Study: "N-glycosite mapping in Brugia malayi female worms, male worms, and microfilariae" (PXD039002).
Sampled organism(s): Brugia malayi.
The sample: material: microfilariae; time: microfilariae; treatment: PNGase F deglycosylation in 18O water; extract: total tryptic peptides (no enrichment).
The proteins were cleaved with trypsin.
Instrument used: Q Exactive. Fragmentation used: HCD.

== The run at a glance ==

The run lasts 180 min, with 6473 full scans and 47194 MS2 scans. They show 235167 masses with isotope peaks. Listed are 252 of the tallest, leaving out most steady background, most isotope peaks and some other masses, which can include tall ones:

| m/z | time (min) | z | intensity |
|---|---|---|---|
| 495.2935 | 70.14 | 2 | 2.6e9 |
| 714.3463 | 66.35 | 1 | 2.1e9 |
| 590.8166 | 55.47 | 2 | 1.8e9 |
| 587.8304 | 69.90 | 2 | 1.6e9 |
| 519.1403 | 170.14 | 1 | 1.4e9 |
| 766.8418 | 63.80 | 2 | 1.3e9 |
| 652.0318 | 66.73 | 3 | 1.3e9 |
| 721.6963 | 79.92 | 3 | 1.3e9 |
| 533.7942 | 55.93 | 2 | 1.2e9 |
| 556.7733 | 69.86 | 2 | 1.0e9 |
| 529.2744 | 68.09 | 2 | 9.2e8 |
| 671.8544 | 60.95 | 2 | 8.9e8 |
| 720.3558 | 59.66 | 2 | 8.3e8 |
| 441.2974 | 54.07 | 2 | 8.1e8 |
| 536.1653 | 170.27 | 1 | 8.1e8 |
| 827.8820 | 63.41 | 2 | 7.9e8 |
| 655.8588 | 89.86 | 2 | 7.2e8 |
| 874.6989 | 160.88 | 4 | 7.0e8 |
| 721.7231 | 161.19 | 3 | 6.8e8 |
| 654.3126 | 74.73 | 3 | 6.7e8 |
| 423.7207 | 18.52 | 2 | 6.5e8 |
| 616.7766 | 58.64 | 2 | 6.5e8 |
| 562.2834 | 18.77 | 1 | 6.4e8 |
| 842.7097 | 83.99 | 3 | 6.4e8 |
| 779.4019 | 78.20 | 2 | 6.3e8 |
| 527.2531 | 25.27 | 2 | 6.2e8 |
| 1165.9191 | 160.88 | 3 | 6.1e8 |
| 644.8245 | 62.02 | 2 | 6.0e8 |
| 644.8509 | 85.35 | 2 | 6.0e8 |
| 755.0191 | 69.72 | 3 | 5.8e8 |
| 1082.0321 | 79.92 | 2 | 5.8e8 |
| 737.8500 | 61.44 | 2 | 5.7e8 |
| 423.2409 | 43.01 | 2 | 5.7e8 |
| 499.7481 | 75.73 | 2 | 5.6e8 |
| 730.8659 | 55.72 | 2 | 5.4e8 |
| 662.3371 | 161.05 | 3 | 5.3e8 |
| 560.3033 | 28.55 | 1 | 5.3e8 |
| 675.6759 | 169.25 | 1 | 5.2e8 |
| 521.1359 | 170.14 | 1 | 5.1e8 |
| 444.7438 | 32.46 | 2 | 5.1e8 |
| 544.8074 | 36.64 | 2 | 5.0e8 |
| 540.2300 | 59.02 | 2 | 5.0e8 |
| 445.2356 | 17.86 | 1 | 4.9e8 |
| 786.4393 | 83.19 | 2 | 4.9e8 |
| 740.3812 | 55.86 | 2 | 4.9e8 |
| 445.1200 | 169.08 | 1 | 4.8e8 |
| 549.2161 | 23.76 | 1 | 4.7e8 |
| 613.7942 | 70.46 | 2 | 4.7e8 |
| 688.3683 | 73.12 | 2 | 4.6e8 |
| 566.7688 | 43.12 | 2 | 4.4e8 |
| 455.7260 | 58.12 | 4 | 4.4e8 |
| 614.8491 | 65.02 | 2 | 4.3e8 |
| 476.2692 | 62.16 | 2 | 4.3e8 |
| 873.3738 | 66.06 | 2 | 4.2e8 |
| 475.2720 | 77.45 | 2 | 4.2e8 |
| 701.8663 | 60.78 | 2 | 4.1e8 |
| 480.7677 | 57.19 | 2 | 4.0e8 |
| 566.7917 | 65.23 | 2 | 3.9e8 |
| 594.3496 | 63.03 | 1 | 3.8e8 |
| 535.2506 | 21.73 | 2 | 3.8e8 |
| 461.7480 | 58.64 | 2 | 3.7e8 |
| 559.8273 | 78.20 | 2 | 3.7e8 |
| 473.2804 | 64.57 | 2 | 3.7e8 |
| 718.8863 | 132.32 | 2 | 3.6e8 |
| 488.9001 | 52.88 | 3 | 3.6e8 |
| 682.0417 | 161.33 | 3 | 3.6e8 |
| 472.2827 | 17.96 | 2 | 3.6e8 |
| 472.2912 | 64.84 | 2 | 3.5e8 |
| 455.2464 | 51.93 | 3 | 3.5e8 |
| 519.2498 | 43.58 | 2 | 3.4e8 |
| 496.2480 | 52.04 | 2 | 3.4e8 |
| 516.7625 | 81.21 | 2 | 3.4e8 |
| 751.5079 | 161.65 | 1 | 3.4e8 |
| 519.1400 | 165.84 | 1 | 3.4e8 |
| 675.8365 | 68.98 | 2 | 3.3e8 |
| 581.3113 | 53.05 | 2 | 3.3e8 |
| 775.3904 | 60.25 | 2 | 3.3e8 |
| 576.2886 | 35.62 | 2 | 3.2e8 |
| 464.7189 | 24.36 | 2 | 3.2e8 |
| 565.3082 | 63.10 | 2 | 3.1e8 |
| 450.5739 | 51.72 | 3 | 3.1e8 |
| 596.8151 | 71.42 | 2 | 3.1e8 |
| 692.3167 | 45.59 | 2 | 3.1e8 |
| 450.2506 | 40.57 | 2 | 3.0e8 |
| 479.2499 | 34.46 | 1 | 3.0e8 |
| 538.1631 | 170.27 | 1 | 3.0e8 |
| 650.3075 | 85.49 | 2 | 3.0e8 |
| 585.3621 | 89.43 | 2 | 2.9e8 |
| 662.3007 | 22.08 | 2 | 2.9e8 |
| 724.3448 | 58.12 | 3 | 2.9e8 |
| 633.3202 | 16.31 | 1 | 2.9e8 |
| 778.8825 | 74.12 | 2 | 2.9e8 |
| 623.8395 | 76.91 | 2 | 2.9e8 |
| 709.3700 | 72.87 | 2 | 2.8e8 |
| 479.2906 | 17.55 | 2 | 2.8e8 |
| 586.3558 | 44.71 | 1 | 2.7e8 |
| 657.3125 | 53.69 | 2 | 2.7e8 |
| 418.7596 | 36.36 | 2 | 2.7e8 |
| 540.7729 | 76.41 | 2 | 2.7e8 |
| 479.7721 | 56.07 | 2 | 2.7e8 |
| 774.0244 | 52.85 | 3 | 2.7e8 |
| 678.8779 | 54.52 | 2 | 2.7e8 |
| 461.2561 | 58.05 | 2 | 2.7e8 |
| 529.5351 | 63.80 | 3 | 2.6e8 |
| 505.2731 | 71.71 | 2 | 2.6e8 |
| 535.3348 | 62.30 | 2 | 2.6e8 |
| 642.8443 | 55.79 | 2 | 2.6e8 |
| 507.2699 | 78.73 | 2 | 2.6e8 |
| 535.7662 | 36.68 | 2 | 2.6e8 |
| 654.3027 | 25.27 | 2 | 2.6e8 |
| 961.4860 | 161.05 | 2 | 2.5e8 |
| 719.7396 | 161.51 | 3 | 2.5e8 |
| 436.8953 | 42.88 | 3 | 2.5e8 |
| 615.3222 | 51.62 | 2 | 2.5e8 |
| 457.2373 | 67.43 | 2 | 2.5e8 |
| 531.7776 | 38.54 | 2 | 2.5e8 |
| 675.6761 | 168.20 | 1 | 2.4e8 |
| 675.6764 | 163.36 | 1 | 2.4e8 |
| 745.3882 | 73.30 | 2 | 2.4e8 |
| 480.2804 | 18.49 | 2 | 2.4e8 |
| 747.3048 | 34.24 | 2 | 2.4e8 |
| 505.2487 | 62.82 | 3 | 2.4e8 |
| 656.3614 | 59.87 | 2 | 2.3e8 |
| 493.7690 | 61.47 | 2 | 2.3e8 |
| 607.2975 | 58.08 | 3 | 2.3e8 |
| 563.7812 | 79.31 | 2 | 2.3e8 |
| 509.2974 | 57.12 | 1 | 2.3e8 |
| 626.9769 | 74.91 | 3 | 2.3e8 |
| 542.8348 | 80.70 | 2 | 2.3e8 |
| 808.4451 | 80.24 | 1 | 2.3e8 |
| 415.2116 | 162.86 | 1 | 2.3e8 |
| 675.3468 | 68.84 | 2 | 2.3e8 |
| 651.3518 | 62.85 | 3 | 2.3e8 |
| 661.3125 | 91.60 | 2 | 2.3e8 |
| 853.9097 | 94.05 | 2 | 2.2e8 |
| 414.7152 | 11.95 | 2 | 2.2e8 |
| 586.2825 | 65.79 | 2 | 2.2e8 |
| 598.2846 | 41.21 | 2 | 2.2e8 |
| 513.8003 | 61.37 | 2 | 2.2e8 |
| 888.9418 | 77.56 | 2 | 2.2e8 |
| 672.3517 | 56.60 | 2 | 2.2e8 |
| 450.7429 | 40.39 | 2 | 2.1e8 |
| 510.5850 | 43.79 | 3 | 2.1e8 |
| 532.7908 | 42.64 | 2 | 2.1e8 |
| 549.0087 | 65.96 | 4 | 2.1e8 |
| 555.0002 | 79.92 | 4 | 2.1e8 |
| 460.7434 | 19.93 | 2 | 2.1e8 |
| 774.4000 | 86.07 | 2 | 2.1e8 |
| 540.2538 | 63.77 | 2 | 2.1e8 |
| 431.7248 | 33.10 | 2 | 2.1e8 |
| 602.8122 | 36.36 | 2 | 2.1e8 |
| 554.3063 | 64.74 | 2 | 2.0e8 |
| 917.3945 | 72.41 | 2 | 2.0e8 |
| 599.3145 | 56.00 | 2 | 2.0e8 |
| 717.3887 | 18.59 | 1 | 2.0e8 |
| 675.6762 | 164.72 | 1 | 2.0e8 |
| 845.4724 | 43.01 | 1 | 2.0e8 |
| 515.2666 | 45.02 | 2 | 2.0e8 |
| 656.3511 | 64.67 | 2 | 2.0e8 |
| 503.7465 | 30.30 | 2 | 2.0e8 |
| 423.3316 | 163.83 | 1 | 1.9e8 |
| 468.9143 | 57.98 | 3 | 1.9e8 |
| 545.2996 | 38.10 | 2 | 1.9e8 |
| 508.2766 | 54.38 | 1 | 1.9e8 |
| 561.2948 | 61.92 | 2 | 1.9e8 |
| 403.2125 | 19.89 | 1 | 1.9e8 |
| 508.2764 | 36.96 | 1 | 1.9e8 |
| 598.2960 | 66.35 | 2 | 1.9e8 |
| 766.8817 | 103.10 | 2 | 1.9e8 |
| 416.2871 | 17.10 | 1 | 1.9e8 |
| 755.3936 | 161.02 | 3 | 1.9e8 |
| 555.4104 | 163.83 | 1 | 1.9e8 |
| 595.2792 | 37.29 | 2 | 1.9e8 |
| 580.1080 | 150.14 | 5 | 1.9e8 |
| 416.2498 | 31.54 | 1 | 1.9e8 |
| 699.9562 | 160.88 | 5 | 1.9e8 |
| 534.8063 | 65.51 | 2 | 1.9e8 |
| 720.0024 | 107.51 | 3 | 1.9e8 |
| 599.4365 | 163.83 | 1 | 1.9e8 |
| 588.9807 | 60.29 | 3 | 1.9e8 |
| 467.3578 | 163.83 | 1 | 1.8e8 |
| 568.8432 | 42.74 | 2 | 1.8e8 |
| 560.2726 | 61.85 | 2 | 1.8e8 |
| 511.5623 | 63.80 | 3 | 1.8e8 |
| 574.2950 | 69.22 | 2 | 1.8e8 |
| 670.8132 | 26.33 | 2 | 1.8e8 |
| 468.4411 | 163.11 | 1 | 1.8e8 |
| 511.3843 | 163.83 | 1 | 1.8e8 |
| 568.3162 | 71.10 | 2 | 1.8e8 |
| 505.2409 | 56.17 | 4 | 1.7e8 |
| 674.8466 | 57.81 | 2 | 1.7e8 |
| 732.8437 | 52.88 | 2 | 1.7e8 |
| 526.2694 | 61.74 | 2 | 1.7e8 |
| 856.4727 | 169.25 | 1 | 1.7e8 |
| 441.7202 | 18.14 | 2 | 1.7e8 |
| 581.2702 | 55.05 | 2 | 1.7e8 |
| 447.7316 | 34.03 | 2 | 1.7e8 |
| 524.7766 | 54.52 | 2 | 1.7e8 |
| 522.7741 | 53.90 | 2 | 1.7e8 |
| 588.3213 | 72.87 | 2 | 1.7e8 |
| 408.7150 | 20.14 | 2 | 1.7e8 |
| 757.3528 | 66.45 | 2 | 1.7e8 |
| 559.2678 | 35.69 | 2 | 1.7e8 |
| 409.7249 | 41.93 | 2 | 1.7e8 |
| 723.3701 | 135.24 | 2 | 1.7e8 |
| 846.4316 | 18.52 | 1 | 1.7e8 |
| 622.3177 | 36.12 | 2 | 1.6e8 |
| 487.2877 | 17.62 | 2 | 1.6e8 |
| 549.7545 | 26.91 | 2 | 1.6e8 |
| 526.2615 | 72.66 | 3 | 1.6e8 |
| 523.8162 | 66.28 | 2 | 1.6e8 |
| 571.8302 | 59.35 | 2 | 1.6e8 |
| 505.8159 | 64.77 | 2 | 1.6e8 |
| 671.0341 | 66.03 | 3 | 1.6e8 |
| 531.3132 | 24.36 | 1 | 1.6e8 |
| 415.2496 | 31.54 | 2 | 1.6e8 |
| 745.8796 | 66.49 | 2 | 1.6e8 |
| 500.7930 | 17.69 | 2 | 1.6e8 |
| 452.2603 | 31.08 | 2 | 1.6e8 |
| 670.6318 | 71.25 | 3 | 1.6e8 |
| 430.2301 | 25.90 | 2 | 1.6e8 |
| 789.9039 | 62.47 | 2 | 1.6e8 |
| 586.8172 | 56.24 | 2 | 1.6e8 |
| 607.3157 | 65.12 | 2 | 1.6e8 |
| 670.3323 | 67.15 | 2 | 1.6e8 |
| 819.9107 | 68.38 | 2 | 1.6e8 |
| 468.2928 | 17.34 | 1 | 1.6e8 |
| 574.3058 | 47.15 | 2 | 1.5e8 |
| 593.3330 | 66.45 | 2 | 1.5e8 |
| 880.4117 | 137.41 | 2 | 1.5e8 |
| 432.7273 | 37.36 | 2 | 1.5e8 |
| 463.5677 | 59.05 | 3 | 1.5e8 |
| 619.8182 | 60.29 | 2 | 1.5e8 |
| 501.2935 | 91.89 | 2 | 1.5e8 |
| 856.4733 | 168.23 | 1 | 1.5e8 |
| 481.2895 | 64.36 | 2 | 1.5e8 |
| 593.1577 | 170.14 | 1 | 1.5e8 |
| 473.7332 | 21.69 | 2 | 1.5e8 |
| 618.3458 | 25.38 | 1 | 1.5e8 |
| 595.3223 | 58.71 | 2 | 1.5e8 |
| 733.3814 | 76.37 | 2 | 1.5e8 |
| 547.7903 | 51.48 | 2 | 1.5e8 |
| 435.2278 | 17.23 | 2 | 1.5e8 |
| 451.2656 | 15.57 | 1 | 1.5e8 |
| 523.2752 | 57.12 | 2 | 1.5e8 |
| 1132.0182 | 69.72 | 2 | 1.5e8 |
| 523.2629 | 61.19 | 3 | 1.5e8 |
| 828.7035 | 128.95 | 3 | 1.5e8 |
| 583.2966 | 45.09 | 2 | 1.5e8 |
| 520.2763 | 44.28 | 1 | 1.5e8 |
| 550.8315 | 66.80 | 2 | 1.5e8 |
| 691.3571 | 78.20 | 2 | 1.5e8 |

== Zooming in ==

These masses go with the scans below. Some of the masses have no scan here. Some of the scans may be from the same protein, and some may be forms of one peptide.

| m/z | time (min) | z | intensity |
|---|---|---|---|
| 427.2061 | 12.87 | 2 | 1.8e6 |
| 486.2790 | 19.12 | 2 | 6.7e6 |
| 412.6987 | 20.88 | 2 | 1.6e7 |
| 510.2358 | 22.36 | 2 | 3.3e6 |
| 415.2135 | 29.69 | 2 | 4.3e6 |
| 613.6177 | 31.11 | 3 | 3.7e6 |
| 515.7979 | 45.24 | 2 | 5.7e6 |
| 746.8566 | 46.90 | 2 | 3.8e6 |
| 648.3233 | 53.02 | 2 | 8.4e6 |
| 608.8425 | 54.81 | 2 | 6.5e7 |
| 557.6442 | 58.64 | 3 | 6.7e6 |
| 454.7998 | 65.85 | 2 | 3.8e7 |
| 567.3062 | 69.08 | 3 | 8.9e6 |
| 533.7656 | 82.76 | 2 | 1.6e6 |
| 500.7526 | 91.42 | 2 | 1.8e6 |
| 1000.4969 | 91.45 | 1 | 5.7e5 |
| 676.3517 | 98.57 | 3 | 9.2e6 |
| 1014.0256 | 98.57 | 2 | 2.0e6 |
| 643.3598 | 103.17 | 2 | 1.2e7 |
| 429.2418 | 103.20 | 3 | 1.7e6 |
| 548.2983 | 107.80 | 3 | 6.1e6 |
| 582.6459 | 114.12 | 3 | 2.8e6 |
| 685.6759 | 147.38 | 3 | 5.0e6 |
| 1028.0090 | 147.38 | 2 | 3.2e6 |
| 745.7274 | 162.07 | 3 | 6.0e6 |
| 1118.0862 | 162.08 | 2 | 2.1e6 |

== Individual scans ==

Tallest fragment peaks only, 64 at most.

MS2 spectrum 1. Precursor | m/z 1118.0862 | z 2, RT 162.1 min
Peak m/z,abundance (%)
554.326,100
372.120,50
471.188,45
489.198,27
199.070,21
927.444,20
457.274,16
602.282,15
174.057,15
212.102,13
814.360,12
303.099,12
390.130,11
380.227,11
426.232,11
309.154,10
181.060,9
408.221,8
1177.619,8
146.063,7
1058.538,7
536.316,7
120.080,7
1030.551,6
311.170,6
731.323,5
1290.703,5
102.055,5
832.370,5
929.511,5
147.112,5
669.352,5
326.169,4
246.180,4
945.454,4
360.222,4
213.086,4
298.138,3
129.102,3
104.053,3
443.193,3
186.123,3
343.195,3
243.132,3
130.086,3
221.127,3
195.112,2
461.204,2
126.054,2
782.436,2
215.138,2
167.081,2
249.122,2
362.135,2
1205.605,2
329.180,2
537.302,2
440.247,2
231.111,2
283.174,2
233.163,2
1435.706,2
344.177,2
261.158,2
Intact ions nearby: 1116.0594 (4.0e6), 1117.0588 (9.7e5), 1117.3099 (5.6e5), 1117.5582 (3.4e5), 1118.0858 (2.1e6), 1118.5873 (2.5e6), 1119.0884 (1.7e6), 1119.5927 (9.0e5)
Assignments:
  102.06 imm(E)
  104.05 imm(M)
  120.08 imm(F)
  129.10 y1-H2O+
  130.09 y1-NH3+
  146.06 a1+
  147.11 y1+
  174.06 b1+
  195.11 internal PP
  212.10 internal PN
  213.09 internal DP
  215.14 internal TL
  221.13 internal FT-CO
  231.11 internal FT-H2O
  233.16 internal LF-CO
  243.13 internal LE
  246.18 y2+
  249.12 internal FT
  261.16 internal LF
  303.10 b2+
  309.15 internal PPN
  311.17 internal PNV
  326.17 internal IDP
  343.20 y3-NH3+
  344.18 internal LET
  360.22 y3+
  362.14 a3+
  372.12 b3-H2O+
  390.13 b3+
  408.22 internal PPNV
  440.25 y4-NH3+
  457.27 y4+
  461.20 a4+
  471.19 b4-H2O+
  489.20 b4+
  537.30 y5-NH3+
  554.33 y5+
  602.28 b5+
  669.35 y6+
  731.32 b6+
  782.44 y7+
  814.36 b7-H2O+
  832.37 b7+
  927.44 b8-H2O+
  929.51 y8+
  945.45 b8+
  1030.55 y9+
  1058.54 b9+
  1177.62 y10+
  1205.61 b10+
  1290.70 y11+
  1435.71 b12-H2O+
Proposed sequence: [Acetyl]-MESVLETLLFTFIDPPNVK, very strong, 99%

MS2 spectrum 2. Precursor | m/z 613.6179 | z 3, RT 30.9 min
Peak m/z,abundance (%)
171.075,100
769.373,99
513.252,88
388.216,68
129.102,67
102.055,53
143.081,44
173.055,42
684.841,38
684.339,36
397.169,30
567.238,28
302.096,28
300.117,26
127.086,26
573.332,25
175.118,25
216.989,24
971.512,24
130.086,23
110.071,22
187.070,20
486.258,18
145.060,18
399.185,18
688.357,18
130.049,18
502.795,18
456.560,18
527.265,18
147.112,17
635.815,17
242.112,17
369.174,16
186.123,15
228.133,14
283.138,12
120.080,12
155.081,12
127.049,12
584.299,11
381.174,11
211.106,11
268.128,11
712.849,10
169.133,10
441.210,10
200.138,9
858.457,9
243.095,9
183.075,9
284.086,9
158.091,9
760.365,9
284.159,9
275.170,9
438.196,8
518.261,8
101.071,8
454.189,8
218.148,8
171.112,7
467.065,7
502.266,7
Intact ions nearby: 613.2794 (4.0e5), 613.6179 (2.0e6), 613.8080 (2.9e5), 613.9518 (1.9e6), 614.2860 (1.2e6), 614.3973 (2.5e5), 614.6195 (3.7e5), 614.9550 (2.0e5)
Assignments: no ion series assigned
Proposed sequence: unassigned

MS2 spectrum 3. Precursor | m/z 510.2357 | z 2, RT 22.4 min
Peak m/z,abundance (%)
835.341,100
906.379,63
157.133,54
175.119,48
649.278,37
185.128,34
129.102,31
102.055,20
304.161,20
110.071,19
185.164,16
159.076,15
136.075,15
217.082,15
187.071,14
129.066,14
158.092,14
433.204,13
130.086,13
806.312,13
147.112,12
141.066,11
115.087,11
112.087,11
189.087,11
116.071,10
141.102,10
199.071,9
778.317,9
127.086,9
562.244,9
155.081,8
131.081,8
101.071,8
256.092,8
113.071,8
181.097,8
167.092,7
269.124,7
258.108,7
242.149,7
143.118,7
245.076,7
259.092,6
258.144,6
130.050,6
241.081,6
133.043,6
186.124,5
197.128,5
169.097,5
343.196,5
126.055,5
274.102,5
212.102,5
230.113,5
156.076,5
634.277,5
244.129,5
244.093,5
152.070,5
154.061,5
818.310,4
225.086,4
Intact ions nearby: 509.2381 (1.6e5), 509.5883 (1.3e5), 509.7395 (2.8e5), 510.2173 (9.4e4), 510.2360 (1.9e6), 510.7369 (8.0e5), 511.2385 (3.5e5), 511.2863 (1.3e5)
Assignments:
  101.07 internal AG-CO
  102.06 imm(E)
  112.09 imm(R-NH3)
  129.07 internal AG
  157.13 a2+
  158.09 y1-NH3+
  159.08 internal GE-CO
  175.12 y1+
  185.13 b2+
  187.07 internal GE
  189.09 internal ES-CO
  199.07 internal ES-H2O
  217.08 internal ES
  241.08 internal EE-H2O
  242.15 b3+
  256.09 internal GES-H2O
  258.11 internal AGE
  259.09 internal EE
  274.10 internal GES
  304.16 y2+
  433.20 y3+
  562.24 y4+
  649.28 y5+
  778.32 y6+
  818.31 y7-NH3+
  835.34 y7+
  906.38 y8+
Proposed sequence: IAGESEEER, very strong, 99%

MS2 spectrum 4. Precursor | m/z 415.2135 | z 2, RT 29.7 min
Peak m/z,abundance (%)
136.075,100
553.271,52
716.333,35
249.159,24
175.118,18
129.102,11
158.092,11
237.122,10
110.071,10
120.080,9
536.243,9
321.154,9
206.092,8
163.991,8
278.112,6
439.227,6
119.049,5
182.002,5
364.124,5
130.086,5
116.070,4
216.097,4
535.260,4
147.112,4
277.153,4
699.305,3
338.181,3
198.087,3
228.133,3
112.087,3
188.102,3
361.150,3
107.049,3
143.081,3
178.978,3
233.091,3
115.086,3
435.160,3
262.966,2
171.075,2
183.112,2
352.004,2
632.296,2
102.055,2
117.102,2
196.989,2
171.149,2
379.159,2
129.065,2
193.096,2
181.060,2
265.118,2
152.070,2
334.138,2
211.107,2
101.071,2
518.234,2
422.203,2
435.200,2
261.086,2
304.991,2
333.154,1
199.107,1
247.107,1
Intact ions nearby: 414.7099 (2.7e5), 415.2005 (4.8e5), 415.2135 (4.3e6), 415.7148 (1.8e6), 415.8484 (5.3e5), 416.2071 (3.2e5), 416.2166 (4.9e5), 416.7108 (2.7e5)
Assignments: no ion series assigned
Proposed sequence: no peptide assigned

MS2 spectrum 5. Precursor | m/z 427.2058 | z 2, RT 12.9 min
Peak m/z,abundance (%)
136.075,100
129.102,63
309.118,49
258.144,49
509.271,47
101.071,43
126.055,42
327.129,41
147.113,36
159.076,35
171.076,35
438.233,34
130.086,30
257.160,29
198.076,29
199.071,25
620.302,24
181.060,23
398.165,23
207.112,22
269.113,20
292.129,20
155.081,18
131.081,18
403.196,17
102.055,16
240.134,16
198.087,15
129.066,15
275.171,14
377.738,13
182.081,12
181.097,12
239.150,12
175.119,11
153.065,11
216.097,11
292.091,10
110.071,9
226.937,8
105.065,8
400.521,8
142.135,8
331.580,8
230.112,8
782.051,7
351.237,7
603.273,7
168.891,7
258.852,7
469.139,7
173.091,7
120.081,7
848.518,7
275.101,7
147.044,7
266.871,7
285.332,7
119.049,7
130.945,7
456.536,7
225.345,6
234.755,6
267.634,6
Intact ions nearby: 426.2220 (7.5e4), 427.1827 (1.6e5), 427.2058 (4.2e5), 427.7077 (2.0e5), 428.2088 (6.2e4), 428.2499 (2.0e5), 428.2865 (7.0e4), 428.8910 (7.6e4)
Assignments: no ion series assigned
Proposed sequence: not identified

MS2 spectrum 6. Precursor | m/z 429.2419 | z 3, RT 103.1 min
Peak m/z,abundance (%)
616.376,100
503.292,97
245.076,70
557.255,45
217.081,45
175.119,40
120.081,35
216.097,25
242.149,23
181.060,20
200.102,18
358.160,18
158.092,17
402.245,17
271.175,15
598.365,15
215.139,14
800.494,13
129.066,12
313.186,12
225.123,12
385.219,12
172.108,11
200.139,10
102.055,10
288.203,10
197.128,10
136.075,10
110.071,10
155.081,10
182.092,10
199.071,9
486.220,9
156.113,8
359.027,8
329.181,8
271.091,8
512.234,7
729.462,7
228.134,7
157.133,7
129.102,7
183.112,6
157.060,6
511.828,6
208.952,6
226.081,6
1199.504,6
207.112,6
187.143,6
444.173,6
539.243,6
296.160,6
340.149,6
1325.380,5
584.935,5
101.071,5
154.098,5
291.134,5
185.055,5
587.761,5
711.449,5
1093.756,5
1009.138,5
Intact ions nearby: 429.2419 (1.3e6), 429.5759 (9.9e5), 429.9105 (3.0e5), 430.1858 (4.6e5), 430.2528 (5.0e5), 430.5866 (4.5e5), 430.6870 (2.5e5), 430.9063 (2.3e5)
Assignments:
  101.07 imm(Q)
  102.06 imm(E)
  158.09 y1-NH3+
  172.11 internal QA-CO
  175.12 y1+
  187.14 internal LT-CO
  197.13 internal LT-H2O
  200.10 internal QA
  200.14 internal NL-CO
  215.14 internal LT
  216.10 internal TN
  217.08 a2+
  228.13 internal NL
  242.15 internal IQ
  245.08 b2+
  271.18 y2-NH3+
  288.20 y2+
  313.19 internal IQA
  329.18 internal LTN
  340.15 b3-H2O+
  358.16 b3+
  385.22 y3-NH3+
  402.25 y3+
  486.22 b4+
  503.29 y4+
  539.24 b5-H2O+
  557.26 b5+
  598.37 y5-H2O+
  616.38 y5+
  711.45 y6-H2O+
  729.46 y6+
  800.49 y7+
Proposed sequence: DEIQAILTNLR, very strong, 99%

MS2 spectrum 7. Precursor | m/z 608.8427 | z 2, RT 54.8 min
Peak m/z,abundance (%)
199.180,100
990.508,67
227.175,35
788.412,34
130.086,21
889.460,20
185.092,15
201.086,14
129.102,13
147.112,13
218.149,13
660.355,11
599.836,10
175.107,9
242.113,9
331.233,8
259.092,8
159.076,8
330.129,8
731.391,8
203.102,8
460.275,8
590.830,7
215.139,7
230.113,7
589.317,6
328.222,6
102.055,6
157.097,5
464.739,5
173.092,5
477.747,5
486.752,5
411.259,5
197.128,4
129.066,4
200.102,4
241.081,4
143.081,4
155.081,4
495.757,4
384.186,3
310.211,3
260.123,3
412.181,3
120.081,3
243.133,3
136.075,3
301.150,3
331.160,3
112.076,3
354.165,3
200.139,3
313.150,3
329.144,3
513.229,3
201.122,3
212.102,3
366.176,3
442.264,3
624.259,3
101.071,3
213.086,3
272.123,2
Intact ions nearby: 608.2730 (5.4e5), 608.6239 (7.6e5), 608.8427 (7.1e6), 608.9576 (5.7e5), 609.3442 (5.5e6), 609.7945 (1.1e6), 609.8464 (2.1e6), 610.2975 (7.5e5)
Assignments:
  101.07 internal GA-CO
  102.06 imm(E)
  129.07 internal GA
  129.10 y1-H2O+
  130.09 y1-NH3+
  143.08 internal AA
  147.11 y1+
  159.08 internal TG
  173.09 internal AE-CO
  175.11 internal TT-CO
  185.09 internal TT-H2O
  197.13 internal IT-H2O
  199.18 a2+
  200.10 internal GAA
  200.14 y2-H2O+
  201.09 internal AE
  201.12 y2-NH3+
  203.10 internal TT
  212.10 internal TGA-H2O
  215.14 internal IT
  218.15 y2+
  227.18 b2+
  230.11 internal TGA
  241.08 internal EE-H2O
  242.11 internal TTG-H2O
  243.13 internal EL
  259.09 internal EE
  260.12 internal TTG
  272.12 internal AAE
  301.15 internal TGAA
  310.21 b3-H2O+
  328.22 b3+
  329.14 internal GAAE
  330.13 internal AEE
  331.16 internal TTGA
  331.23 y3+
  411.26 b4-H2O+
  442.26 y4-H2O+
  460.28 y4+
  486.75 y10-H2O++
  495.76 y10++
  589.32 y5+
  599.84 parent-H2O++
  660.36 y6+
  731.39 y7+
  788.41 y8+
  889.46 y9+
  990.51 y10+
Proposed sequence: LITTGAAEELAK, very strong, 99%

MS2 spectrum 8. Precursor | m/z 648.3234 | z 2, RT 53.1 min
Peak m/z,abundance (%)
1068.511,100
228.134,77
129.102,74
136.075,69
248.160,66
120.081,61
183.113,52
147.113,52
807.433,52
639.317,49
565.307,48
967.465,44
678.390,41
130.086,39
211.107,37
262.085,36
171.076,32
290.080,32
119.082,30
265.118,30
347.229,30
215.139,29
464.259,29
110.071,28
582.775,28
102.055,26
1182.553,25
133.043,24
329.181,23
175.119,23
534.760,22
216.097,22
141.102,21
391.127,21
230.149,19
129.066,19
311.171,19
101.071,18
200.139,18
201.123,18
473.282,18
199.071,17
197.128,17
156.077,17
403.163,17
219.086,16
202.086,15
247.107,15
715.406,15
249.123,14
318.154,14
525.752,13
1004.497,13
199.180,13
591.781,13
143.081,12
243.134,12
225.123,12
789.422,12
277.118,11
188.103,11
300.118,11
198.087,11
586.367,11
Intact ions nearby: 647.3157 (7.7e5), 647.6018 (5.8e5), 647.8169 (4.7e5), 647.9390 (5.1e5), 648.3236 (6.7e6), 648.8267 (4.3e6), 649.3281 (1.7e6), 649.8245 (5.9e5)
Assignments:
  110.07 imm(H)
  175.12 y1+
  200.14 a2+
  211.11 b2-NH3+
  228.13 b2+
  473.28 y4+
  525.75 b9++
  534.76 y9++
  582.78 y10-H2O++
  586.37 y5+
  591.78 y10++
  639.32 parent-H2O++
  1068.51 y9+
  1182.55 y10+
Proposed sequence: LNDHDDILNAR, weak, 55%

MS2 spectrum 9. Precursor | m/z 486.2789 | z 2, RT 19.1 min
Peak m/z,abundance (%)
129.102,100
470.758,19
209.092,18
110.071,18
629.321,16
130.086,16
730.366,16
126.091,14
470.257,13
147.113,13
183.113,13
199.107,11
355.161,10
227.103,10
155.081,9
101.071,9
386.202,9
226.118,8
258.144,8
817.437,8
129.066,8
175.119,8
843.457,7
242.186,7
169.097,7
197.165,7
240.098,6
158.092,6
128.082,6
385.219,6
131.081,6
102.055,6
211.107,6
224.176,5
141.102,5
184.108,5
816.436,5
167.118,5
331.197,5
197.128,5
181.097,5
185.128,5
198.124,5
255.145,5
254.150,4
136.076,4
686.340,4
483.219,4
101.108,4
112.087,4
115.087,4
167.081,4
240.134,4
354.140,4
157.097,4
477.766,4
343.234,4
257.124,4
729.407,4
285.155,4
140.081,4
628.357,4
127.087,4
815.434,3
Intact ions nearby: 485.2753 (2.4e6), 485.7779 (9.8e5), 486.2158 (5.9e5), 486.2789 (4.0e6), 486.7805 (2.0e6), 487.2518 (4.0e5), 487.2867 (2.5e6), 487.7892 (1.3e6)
Assignments:
  101.07 imm(Q)
  101.11 a1+
  102.06 imm(E)
  129.10 y1-H2O+
  130.09 y1-NH3+
  147.11 y1+
  224.18 b2-H2O+
  242.19 b2+
  258.14 y2-NH3+
  343.23 b3+
  385.22 y3-H2O+
  386.20 y3-NH3+
  477.77 parent-NH3++
  629.32 y5+
  730.37 y6+
  843.46 y7+
Proposed sequence: KLTPEQQK, very strong, 98%

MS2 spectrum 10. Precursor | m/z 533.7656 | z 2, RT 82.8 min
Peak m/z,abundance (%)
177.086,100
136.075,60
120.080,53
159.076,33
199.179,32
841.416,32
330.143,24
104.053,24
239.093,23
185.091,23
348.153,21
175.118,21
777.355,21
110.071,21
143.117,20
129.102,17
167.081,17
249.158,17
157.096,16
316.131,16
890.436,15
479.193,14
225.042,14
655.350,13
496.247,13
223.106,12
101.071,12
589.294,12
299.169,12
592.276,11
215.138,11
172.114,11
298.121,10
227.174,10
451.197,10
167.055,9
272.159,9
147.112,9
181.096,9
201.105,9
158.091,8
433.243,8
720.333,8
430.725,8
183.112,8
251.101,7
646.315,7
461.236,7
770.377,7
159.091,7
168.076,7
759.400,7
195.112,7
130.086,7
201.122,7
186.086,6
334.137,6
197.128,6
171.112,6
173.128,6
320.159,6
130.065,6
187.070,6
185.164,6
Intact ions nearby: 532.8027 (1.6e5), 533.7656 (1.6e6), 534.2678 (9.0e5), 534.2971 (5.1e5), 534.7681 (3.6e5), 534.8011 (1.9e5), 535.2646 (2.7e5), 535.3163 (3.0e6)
Assignments:
  101.07 imm(Q)
  104.05 imm(M)
  136.08 imm(Y)
  159.08 y2-H2O+
  177.09 y2+
  201.11 a2+
  272.16 y3-H2O+
  298.12 b3-H2O+
  299.17 internal LQG
  316.13 b3+
  330.14 internal PSY-H2O
  348.15 internal PSY
  451.20 a4+
  461.24 internal PSYL
  479.19 b4+
  589.29 internal PSYLQ
  592.28 b5+
  646.32 internal PSYLQG
  720.33 b6+
  777.36 b7+
  890.44 b8+
Proposed sequence: MPSYLQGITG, very strong, 99%

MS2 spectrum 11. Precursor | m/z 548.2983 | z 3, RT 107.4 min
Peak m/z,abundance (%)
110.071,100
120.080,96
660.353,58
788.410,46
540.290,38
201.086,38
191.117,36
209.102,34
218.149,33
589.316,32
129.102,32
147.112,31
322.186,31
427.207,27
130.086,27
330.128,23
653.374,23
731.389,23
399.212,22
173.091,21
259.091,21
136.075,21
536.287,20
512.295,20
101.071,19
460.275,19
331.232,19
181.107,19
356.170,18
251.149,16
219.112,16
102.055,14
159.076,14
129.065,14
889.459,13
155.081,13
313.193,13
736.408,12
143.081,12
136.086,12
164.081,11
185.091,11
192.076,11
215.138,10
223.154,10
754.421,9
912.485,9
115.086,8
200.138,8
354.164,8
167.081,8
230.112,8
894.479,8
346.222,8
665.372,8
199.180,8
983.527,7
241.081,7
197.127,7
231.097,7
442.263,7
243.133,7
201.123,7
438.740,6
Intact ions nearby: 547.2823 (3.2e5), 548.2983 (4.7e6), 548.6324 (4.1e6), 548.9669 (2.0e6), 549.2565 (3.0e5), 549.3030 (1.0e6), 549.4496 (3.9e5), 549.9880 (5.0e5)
Against scan 7, this peptide measures about 426.20 Da heavier. Shared peaks include that scan's y2+, y3+, y4+, y5+, y6+, y7+, y8+ and y9+. Moved by the same mass: scan 7's b2+ to 653.37 (b6+ here), b3+ to 754.42 (b7+ here).
Assignments:
  101.07 internal GA-CO
  102.06 imm(E)
  110.07 imm(H)
  115.09 internal AA-CO
  120.08 imm(F)
  129.07 internal GA
  129.10 y1-H2O+
  130.09 y1-NH3+
  143.08 internal AA
  147.11 y1+
  159.08 internal TG
  173.09 internal AE-CO
  181.11 internal AH-CO
  191.12 a2+
  197.13 internal IT-H2O
  200.14 y2-H2O+
  201.09 internal AE
  201.12 y2-NH3+
  209.10 internal AH
  215.14 internal IT
  218.15 y2+
  219.11 b2+
  223.15 internal HL-CO
  230.11 internal TGA
  231.10 internal EE-CO
  241.08 internal EE-H2O
  243.13 internal EL
  251.15 internal HL
  259.09 internal EE
  322.19 internal AHL
  330.13 internal AEE
  331.23 y3+
  356.17 internal FAH
  399.21 a4+
  427.21 b4+
  442.26 y4-H2O+
  460.28 y4+
  512.30 a5+
  540.29 b5+
  589.32 y5+
  653.37 b6+
  660.35 y6+
  731.39 y7+
  736.41 b7-H2O+
  754.42 b7+
  788.41 y8+
  889.46 y9+
  894.48 b9-H2O+
  912.49 b9+
  983.53 b10+
Proposed sequence: AFAHLITTGAAEELAK, very strong, 99%

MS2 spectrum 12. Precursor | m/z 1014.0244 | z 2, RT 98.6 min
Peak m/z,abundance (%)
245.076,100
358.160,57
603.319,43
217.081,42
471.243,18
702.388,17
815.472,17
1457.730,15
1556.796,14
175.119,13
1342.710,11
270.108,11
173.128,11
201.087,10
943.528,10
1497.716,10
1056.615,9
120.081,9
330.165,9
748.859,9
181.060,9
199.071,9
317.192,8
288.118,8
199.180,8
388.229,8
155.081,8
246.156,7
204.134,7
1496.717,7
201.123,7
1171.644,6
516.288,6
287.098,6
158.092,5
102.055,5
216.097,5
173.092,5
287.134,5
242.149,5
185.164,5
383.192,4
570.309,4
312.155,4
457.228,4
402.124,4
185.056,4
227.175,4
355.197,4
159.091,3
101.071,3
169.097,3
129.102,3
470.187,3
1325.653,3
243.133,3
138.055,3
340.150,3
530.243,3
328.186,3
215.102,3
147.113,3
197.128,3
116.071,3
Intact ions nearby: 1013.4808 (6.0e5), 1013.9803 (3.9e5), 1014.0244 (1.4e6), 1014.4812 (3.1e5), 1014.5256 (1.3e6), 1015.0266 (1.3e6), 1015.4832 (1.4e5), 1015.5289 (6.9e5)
Assignments:
  101.07 imm(Q)
  102.06 imm(E)
  158.09 y1-NH3+
  175.12 y1+
  199.18 internal LI-CO
  215.10 internal VD
  216.10 internal SQ
  217.08 a2+
  227.18 internal LI
  242.15 internal LQ
  243.13 internal EL
  245.08 b2+
  246.16 y2+
  287.10 internal DGN
  287.13 internal SQA
  317.19 y3+
  328.19 internal IVD
  330.17 a3+
  340.15 b3-H2O+
  358.16 b3+
  388.23 y4+
  402.12 internal DGND
  471.24 b4+
  516.29 y5+
  570.31 b5+
  603.32 y6+
  702.39 y7+
  815.47 y8+
  943.53 y9+
  1056.62 y10+
  1171.64 y11+
  1325.65 b12+
  1342.71 y13+
  1457.73 y14+
  1556.80 y15+
Proposed sequence: DELIVDGNDLQLVSQAAAR, very strong, 99%

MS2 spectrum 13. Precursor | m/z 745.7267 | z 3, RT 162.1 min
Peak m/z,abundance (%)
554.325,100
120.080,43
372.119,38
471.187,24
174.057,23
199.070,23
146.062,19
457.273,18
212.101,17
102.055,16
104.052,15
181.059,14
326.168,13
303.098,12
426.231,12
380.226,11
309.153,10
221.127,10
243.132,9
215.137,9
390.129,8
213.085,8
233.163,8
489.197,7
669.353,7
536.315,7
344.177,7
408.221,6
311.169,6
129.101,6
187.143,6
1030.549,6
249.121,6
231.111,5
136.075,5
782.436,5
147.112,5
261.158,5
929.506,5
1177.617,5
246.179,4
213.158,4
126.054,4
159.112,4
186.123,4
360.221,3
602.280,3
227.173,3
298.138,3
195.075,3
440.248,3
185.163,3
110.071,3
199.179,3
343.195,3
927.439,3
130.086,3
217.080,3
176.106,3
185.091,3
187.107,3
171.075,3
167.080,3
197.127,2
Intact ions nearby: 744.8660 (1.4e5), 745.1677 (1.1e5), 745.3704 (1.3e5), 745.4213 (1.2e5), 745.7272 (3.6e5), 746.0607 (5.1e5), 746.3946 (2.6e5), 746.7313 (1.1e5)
Same neutral mass as scan 1, at another charge and at about the same time. The peaks in common include that scan's y3+, y4+, y5+, y6+, y7+, y8+, y9+ and y10+.
Assignments:
  102.06 imm(E)
  104.05 imm(M)
  120.08 imm(F)
  129.10 y1-H2O+
  130.09 y1-NH3+
  146.06 a1+
  147.11 y1+
  159.11 internal SV-CO
  174.06 b1+
  185.09 internal DP-CO
  185.16 internal VL-CO
  187.11 internal SV
  187.14 internal TL-CO
  197.13 internal TL-H2O
  199.07 internal ES-H2O
  199.18 internal LL-CO
  212.10 internal PN
  213.09 internal DP
  213.16 internal VL
  215.14 internal TL
  217.08 internal ES
  221.13 internal FT-CO
  227.17 internal LL
  231.11 internal FT-H2O
  233.16 internal LF-CO
  243.13 internal LE
  246.18 y2+
  249.12 internal FT
  261.16 internal LF
  303.10 b2+
  309.15 internal PPN
  311.17 internal PNV
  326.17 internal IDP
  343.20 y3-NH3+
  344.18 internal LET
  360.22 y3+
  372.12 b3-H2O+
  390.13 b3+
  408.22 internal PPNV
  440.25 y4-NH3+
  457.27 y4+
  471.19 b4-H2O+
  489.20 b4+
  554.33 y5+
  602.28 b5+
  669.35 y6+
  782.44 y7+
  927.44 b8-H2O+
  929.51 y8+
  1030.55 y9+
  1177.62 y10+
Proposed sequence: [Acetyl]-MESVLETLLFTFIDPPNVK, very strong, 99%

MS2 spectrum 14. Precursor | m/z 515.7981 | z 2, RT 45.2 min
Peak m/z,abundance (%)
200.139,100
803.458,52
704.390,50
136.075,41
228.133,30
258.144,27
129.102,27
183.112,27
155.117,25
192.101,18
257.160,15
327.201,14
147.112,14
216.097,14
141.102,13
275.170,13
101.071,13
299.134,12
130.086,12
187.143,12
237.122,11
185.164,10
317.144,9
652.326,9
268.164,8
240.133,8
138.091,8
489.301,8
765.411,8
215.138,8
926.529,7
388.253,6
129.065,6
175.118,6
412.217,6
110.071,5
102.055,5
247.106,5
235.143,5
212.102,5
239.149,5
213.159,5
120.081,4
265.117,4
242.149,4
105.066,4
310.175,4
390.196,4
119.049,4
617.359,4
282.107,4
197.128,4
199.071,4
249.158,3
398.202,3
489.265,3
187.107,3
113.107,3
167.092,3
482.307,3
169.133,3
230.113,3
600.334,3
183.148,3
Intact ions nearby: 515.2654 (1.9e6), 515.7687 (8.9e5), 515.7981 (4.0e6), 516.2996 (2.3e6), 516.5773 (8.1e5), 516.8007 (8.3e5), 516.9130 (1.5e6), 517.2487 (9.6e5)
Assignments:
  101.07 imm(Q)
  129.10 y1-H2O+
  130.09 y1-NH3+
  147.11 y1+
  185.16 internal LV-CO
  187.11 internal VS
  187.14 internal TL-CO
  197.13 internal TL-H2O
  200.14 a2+
  212.10 internal QT-H2O
  213.16 internal LV
  215.14 internal TL
  216.10 internal SQ
  228.13 b2+
  230.11 internal QT
  242.15 internal LQ
  257.16 y2-H2O+
  258.14 y2-NH3+
  275.17 y2+
  299.13 internal SQT-H2O
  310.18 b3-NH3+
  317.14 internal SQT
  327.20 b3+
  388.25 y3+
  489.30 y4+
  600.33 y5-NH3+
  617.36 y5+
  704.39 y6+
  803.46 y7+
Proposed sequence: NLVSQTLQK, very strong, 99%

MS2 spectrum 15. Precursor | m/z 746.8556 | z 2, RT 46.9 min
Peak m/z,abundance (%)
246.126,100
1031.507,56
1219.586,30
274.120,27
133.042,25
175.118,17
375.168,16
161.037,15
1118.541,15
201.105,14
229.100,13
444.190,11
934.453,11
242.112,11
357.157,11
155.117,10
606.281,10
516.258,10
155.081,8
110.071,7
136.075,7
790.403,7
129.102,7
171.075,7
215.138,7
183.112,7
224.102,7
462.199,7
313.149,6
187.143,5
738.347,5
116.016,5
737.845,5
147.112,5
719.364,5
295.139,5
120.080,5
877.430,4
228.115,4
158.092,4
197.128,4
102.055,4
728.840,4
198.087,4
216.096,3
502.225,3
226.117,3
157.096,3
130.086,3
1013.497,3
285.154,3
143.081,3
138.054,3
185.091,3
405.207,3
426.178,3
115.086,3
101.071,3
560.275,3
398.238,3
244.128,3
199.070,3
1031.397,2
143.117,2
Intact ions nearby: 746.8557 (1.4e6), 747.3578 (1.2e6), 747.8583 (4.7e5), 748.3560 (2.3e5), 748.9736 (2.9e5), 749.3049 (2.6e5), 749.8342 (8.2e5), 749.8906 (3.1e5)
Assignments:
  102.06 imm(E)
  133.04 a1+
  155.08 internal PG
  157.10 internal SP-CO
  158.09 y1-NH3+
  175.12 y1+
  185.09 internal SP
  187.14 internal IT-CO
  197.13 internal IT-H2O
  198.09 internal NT-H2O
  215.14 internal IT
  216.10 internal NT
  224.10 internal SPG-H2O
  242.11 internal SPG
  246.13 a2+
  274.12 b2+
  313.15 internal PGSA
  357.16 b3-H2O+
  375.17 b3+
  405.21 y3+
  444.19 b4-H2O+
  462.20 b4+
  502.23 y4-NH3+
  516.26 y10++
  606.28 y5+
  719.36 y6+
  737.85 parent-H2O++
  738.35 parent-H2O++ iso1
  790.40 y7+
  877.43 y8+
  934.45 y9+
  1013.50 y10-H2O+
  1031.51 y10+
  1118.54 y11+
  1219.59 y12+
Proposed sequence: C[Carbamidomethyl]ITSPGSALSNTER, very strong, 99%

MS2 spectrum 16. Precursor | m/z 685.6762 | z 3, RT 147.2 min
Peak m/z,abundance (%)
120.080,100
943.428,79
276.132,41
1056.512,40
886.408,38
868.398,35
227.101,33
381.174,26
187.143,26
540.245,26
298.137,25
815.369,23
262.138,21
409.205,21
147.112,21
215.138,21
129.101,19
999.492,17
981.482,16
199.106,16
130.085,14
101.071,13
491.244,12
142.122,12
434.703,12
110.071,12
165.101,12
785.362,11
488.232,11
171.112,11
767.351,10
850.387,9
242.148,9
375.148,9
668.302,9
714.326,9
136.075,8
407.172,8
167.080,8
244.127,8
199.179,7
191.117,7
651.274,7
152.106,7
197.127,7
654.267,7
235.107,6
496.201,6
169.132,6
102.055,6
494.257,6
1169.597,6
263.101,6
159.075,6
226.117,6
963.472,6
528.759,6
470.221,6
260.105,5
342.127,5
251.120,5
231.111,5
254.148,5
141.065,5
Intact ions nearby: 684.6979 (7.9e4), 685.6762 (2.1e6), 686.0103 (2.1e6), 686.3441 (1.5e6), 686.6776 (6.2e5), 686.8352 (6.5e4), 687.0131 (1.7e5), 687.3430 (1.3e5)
Assignments:
  101.07 imm(Q)
  102.06 imm(E)
  120.08 imm(F)
  129.10 y1-H2O+
  130.09 y1-NH3+
  141.07 internal TG-H2O
  147.11 y1+
  159.08 internal TG
  171.11 internal IG
  187.14 a2+
  197.13 b2-H2O+
  199.11 internal PE-CO
  215.14 b2+
  227.10 internal PE
  235.11 internal FD-CO
  242.15 internal IGA
  244.13 y2-H2O+
  254.15 b3-H2O+
  260.11 internal QM
  262.14 y2+
  263.10 internal FD
  276.13 internal FQ
  298.14 internal PEA
  342.13 internal DPE
  375.15 internal TGTD
  407.17 internal FQM
  409.21 y3+
  434.70 y7-H2O++
  470.22 b5-H2O+
  488.23 b5+
  528.76 y9++
  540.25 y4+
  651.27 y5-NH3+
  668.30 y5+
  714.33 b7+
  767.35 b8-H2O+
  785.36 b8+
  815.37 y6+
  868.40 b9-H2O+
  886.41 b9+
  943.43 y8+
  981.48 b10-H2O+
  999.49 b10+
  1056.51 y9+
  1169.60 b12+
Proposed sequence: LTGTDPEATIIGAFQMFDK, very strong, 99%

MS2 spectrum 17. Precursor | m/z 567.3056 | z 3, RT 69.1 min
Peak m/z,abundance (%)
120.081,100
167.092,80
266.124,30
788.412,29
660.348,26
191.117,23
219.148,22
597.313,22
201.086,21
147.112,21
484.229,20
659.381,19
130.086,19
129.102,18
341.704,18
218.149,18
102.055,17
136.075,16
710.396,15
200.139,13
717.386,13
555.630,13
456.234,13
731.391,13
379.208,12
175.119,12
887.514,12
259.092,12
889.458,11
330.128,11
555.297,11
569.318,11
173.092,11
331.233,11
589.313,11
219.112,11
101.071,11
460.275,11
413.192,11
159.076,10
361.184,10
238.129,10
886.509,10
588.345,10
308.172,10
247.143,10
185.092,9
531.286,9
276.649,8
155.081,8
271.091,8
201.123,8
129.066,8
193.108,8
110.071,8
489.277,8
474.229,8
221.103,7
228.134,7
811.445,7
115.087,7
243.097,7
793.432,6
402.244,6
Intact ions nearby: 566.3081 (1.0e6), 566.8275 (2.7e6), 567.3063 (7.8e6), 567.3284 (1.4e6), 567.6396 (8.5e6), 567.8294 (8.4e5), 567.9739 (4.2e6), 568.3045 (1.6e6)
Against scan 11, this peptide measures about 57.02 Da heavier. Recurring here: scan 11's y2+, y3+, y4+, y5+, y6+, y7+, y8+ and y9+. Shifted by that mass: that scan's b4+ to 484.23, b5+ to 597.31, b6+ to 710.40, b7+ to 811.45.
Assignments:
  102.06 imm(E)
  110.07 imm(H)
  120.08 imm(F)
  129.10 y1-H2O+
  130.09 y1-NH3+
  147.11 y1+
  191.12 a2+
  200.14 y2-H2O+
  201.12 y2-NH3+
  218.15 y2+
  219.11 b2+
  330.13 internal AEE
  331.23 y3+
  379.21 internal AH[Carbamidomethyl]L
  413.19 internal FAH[Carbamidomethyl]
  456.23 a4+
  460.28 y4+
  484.23 b4+
  569.32 a5+
  589.31 y5+
  597.31 b5+
  660.35 y6+
  710.40 b6+
  731.39 y7+
  788.41 y8+
  793.43 b7-H2O+
  811.45 b7+
  889.46 y9+
Proposed sequence: AFAH[Carbamidomethyl]LITTGAAEELAK, weak, 60% / [Carbamidomethyl]-AFAHLITTGAAEELAK, very weak, 15%

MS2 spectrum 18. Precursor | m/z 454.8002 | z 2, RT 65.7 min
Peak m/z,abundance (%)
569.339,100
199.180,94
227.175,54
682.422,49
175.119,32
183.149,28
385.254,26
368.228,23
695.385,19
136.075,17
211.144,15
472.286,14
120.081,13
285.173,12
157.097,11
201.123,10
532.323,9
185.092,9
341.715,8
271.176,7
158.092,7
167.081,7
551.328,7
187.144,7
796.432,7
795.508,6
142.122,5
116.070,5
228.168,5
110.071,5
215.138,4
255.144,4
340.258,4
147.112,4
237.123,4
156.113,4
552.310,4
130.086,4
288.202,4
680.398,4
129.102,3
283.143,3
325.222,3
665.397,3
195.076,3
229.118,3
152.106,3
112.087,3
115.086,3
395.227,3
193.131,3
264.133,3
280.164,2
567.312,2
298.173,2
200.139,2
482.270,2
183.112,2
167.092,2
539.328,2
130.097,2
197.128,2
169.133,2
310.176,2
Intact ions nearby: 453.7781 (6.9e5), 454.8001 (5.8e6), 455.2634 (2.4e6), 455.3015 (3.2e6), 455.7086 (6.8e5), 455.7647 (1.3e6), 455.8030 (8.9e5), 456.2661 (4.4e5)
Assignments:
  112.09 imm(R-NH3)
  157.10 internal PS-CO
  158.09 y1-NH3+
  167.08 internal PS-H2O
  175.12 y1+
  183.15 internal LP-CO
  185.09 internal PS
  199.18 a2+
  211.14 internal LP
  227.18 b2+
  271.18 y2-NH3+
  280.16 internal LPS-H2O
  285.17 y5++
  288.20 y2+
  298.17 internal LPS
  340.26 b3+
  341.72 y6++
  368.23 y3-NH3+
  385.25 y3+
  395.23 internal LPSP
  472.29 y4+
  551.33 y5-H2O+
  552.31 y5-NH3+
  569.34 y5+
  665.40 y6-NH3+
  682.42 y6+
  795.51 y7+
Proposed sequence: IILPSPIR, very strong, 99%

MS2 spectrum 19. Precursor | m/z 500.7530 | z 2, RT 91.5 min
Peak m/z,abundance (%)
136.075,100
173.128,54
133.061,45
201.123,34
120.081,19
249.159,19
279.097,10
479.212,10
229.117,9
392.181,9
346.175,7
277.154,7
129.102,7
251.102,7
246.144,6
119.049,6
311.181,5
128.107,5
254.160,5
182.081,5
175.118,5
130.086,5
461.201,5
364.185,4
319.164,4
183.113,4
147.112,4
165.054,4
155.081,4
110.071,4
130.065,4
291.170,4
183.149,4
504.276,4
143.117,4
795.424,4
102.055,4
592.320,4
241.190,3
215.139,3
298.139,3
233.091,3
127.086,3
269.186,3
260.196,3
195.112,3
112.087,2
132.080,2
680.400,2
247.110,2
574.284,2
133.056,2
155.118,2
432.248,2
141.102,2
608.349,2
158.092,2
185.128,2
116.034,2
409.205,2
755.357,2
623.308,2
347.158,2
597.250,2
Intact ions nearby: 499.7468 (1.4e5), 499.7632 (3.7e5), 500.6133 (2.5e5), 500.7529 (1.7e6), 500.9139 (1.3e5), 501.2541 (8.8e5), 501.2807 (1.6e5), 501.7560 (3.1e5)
Assignments:
  116.03 y1-NH3+
  133.06 y1+
  136.08 imm(Y)
  173.13 a2+
  183.11 b2-H2O+
  201.12 b2+
  229.12 y2-NH3+
  246.14 y2+
  249.16 internal LY-CO
  251.10 internal YD-CO
  277.15 internal LY
  279.10 internal YD
  346.18 b3-H2O+
  364.19 b3+
  392.18 y3-NH3+
  409.21 y3+
  461.20 b4-H2O+
  479.21 b4+
  574.28 b5-H2O+
  755.36 b6+
Proposed sequence: SLYDIYLN, very strong, 99%

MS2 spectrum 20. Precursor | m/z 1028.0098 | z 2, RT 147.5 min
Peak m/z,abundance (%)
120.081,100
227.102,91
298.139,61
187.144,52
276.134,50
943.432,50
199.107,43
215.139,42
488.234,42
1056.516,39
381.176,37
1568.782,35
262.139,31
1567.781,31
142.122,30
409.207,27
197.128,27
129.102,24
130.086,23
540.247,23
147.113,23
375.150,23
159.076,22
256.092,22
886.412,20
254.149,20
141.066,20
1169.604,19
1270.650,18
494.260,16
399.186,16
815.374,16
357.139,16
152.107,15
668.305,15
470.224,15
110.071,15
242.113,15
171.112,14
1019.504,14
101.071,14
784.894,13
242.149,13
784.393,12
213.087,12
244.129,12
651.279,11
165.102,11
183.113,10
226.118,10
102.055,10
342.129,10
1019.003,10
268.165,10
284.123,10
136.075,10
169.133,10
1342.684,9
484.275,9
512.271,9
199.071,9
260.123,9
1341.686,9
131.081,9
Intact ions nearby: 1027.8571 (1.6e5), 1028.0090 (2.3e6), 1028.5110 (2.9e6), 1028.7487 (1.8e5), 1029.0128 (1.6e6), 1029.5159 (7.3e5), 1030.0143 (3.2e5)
The same neutral mass as scan 16, at another charge and at about the same time. Recurring here: scan 16's y1+, y2+, y3+, y4+, y5+, y6+, y8+ and y9+.
Assignments:
  101.07 imm(Q)
  102.06 imm(E)
  120.08 imm(F)
  129.10 y1-H2O+
  130.09 y1-NH3+
  131.08 internal TG-CO
  141.07 internal TG-H2O
  147.11 y1+
  159.08 internal TG
  171.11 internal IG
  187.14 a2+
  197.13 b2-H2O+
  199.11 internal PE-CO
  213.09 internal DP
  215.14 b2+
  227.10 internal PE
  242.11 internal TGT-H2O
  242.15 internal IGA
  244.13 y2-H2O+
  254.15 b3-H2O+
  260.12 internal TGT
  262.14 y2+
  276.13 internal FQ
  298.14 internal PEA
  342.13 internal DPE
  375.15 internal TGTD
  399.19 internal PEAT
  409.21 y3+
  470.22 b5-H2O+
  488.23 b5+
  512.27 internal PEATI
  540.25 y4+
  651.28 y5-NH3+
  668.31 y5+
  784.39 y14++
  784.89 y14++ iso1
  815.37 y6+
  886.41 b9+
  943.43 y8+
  1019.00 parent-H2O++
  1019.50 parent-H2O++ iso1
  1056.52 y9+
  1169.60 b12+
  1270.65 y11+
  1341.69 y12+
  1342.68 y12+ iso1
  1567.78 y14+
  1568.78 y14+ iso1
Proposed sequence: LTGTDPEATIIGAFQMFDK, very strong, 99%

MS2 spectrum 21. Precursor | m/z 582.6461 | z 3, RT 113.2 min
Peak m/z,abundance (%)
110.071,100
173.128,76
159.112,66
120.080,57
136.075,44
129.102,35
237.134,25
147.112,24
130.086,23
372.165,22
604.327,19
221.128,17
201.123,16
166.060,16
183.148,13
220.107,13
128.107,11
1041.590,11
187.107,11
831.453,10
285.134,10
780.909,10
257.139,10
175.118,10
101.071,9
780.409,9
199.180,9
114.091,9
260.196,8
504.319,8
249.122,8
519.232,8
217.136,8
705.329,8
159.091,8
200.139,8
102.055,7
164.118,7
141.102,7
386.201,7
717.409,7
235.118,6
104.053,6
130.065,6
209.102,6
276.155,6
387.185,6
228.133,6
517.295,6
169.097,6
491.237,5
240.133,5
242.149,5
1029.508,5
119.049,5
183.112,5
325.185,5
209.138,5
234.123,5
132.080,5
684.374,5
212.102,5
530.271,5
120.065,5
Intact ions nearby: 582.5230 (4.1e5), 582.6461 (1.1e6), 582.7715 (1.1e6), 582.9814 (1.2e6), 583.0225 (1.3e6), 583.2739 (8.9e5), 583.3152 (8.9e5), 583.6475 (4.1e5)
Assignments:
  101.07 imm(Q)
  102.06 imm(E)
  110.07 imm(H)
  120.08 imm(F)
  129.10 y1-H2O+
  130.07 y2-NH3++
  130.09 y1-NH3+
  136.08 imm(Y)
  147.11 y1+
  159.11 a2+
  169.10 b2-H2O+
  173.13 internal IS-CO
  183.11 internal IS-H2O
  187.11 b2+
  200.14 internal IN-CO
  201.12 internal IS
  209.10 internal AH
  228.13 internal IN
  242.15 internal LQ
  257.14 internal HF-CO
  276.16 y2+
  285.13 internal HF
  325.19 internal PIN
  372.17 internal YAH
  386.20 y3-H2O+
  387.19 y3-NH3+
  517.30 y4+
  519.23 internal YAHF
  604.33 y5+
  705.33 b6+
  717.41 y6+
  780.41 y13++
  780.91 y13++ iso1
  831.45 y7+
  1029.51 b9+
  1041.59 y9+
Proposed sequence: SVYAHFPINISLQEK, very strong, 99%

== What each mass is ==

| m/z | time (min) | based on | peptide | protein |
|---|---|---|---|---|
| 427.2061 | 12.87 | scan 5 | unlabelled | - |
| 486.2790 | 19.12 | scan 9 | KLTPEQQK | bma-tin-13 |
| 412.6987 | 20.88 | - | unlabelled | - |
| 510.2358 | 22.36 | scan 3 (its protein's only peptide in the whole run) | IAGESEEER | Bma-dis-3 (rests on one peptide) |
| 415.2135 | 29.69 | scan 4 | unlabelled | - |
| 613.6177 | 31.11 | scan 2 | unlabelled | - |
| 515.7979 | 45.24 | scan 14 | NLVSQTLQK | bma-tin-13 |
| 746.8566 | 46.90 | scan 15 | C[Carbamidomethyl]ITSPGSALSNTER | bma-tin-13 |
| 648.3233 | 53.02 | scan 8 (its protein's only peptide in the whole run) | LNDHDDILNAR (uncertain) | Bm10756 (A0A0J9XZY2), if the peptide is right (rests on one peptide) |
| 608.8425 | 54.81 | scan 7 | LITTGAAEELAK | Bm2632, isoform a (A0A0J9Y321) |
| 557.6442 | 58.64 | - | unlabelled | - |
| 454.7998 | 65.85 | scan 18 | IILPSPIR | ATP synthase F(0) complex subunit e, mitochondrial (A8PG72) |
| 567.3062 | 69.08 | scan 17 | AFAH[Carbamidomethyl]LITTGAAEELAK (uncertain) | Bm2632, isoform a (A0A0J9Y321), if the peptide is right |
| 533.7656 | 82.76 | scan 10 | MPSYLQGITG | Oligosaccharyltransferase complex subunit (A0A0J9XL27) |
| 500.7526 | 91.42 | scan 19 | SLYDIYLN | ATP synthase F(0) complex subunit e, mitochondrial (A8PG72) |
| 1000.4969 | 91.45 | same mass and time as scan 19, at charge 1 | SLYDIYLN | ATP synthase F(0) complex subunit e, mitochondrial (A8PG72) |
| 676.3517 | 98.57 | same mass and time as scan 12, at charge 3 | DELIVDGNDLQLVSQAAAR | Bma-rpl-9 |
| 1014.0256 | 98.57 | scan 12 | DELIVDGNDLQLVSQAAAR | Bma-rpl-9 |
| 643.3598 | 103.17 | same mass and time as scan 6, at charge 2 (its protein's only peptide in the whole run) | DEIQAILTNLR | bma-rpl-36 (rests on one peptide) |
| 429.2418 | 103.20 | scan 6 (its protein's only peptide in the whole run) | DEIQAILTNLR | bma-rpl-36 (rests on one peptide) |
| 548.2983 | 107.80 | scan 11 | AFAHLITTGAAEELAK | Bm2632, isoform a (A0A0J9Y321) |
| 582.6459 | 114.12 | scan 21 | SVYAHFPINISLQEK | Bma-rpl-9 |
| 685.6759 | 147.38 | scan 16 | LTGTDPEATIIGAFQMFDK | Bm2632, isoform a (A0A0J9Y321) |
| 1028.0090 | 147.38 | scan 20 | LTGTDPEATIIGAFQMFDK | Bm2632, isoform a (A0A0J9Y321) |
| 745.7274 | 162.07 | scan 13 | [Acetyl]-MESVLETLLFTFIDPPNVK | Oligosaccharyltransferase complex subunit (A0A0J9XL27) |
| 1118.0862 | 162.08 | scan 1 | [Acetyl]-MESVLETLLFTFIDPPNVK | Oligosaccharyltransferase complex subunit (A0A0J9XL27) |

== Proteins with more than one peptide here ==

- Scans 1, 10 and 13: 2 peptides of Oligosaccharyltransferase complex subunit (Bm8018, A0A0J9XL27). These scans cover residues 1-19 and 144-153 of its 153 residues.
- Scans 7, 11, 16 and 20: 3 peptides of Bm2632, isoform a (Bm1_40180, A0A0J9Y321). These scans cover residues 89-107 and 154-169 of its 170 residues. Scan 17 may belong here too.
- Scans 9, 14 and 15: 3 peptides of Mitochondrial import inner membrane translocase subunit (bma-tin-13, A0A1U7F4F0). These scans cover residues 12-19, 49-62 and 77-85 of its 98 residues.
- Scans 12 and 21: 2 peptides of Large ribosomal subunit protein uL6 (Bma-rpl-9, A0A1U7F457). These scans cover residues 92-106 and 140-158 of its 188 residues.
- Scans 18 and 19: 2 peptides of ATP synthase F(0) complex subunit e, mitochondrial (Bm1_24580, A8PG72). These scans cover residues 10-17 and 77-84 of its 102 residues.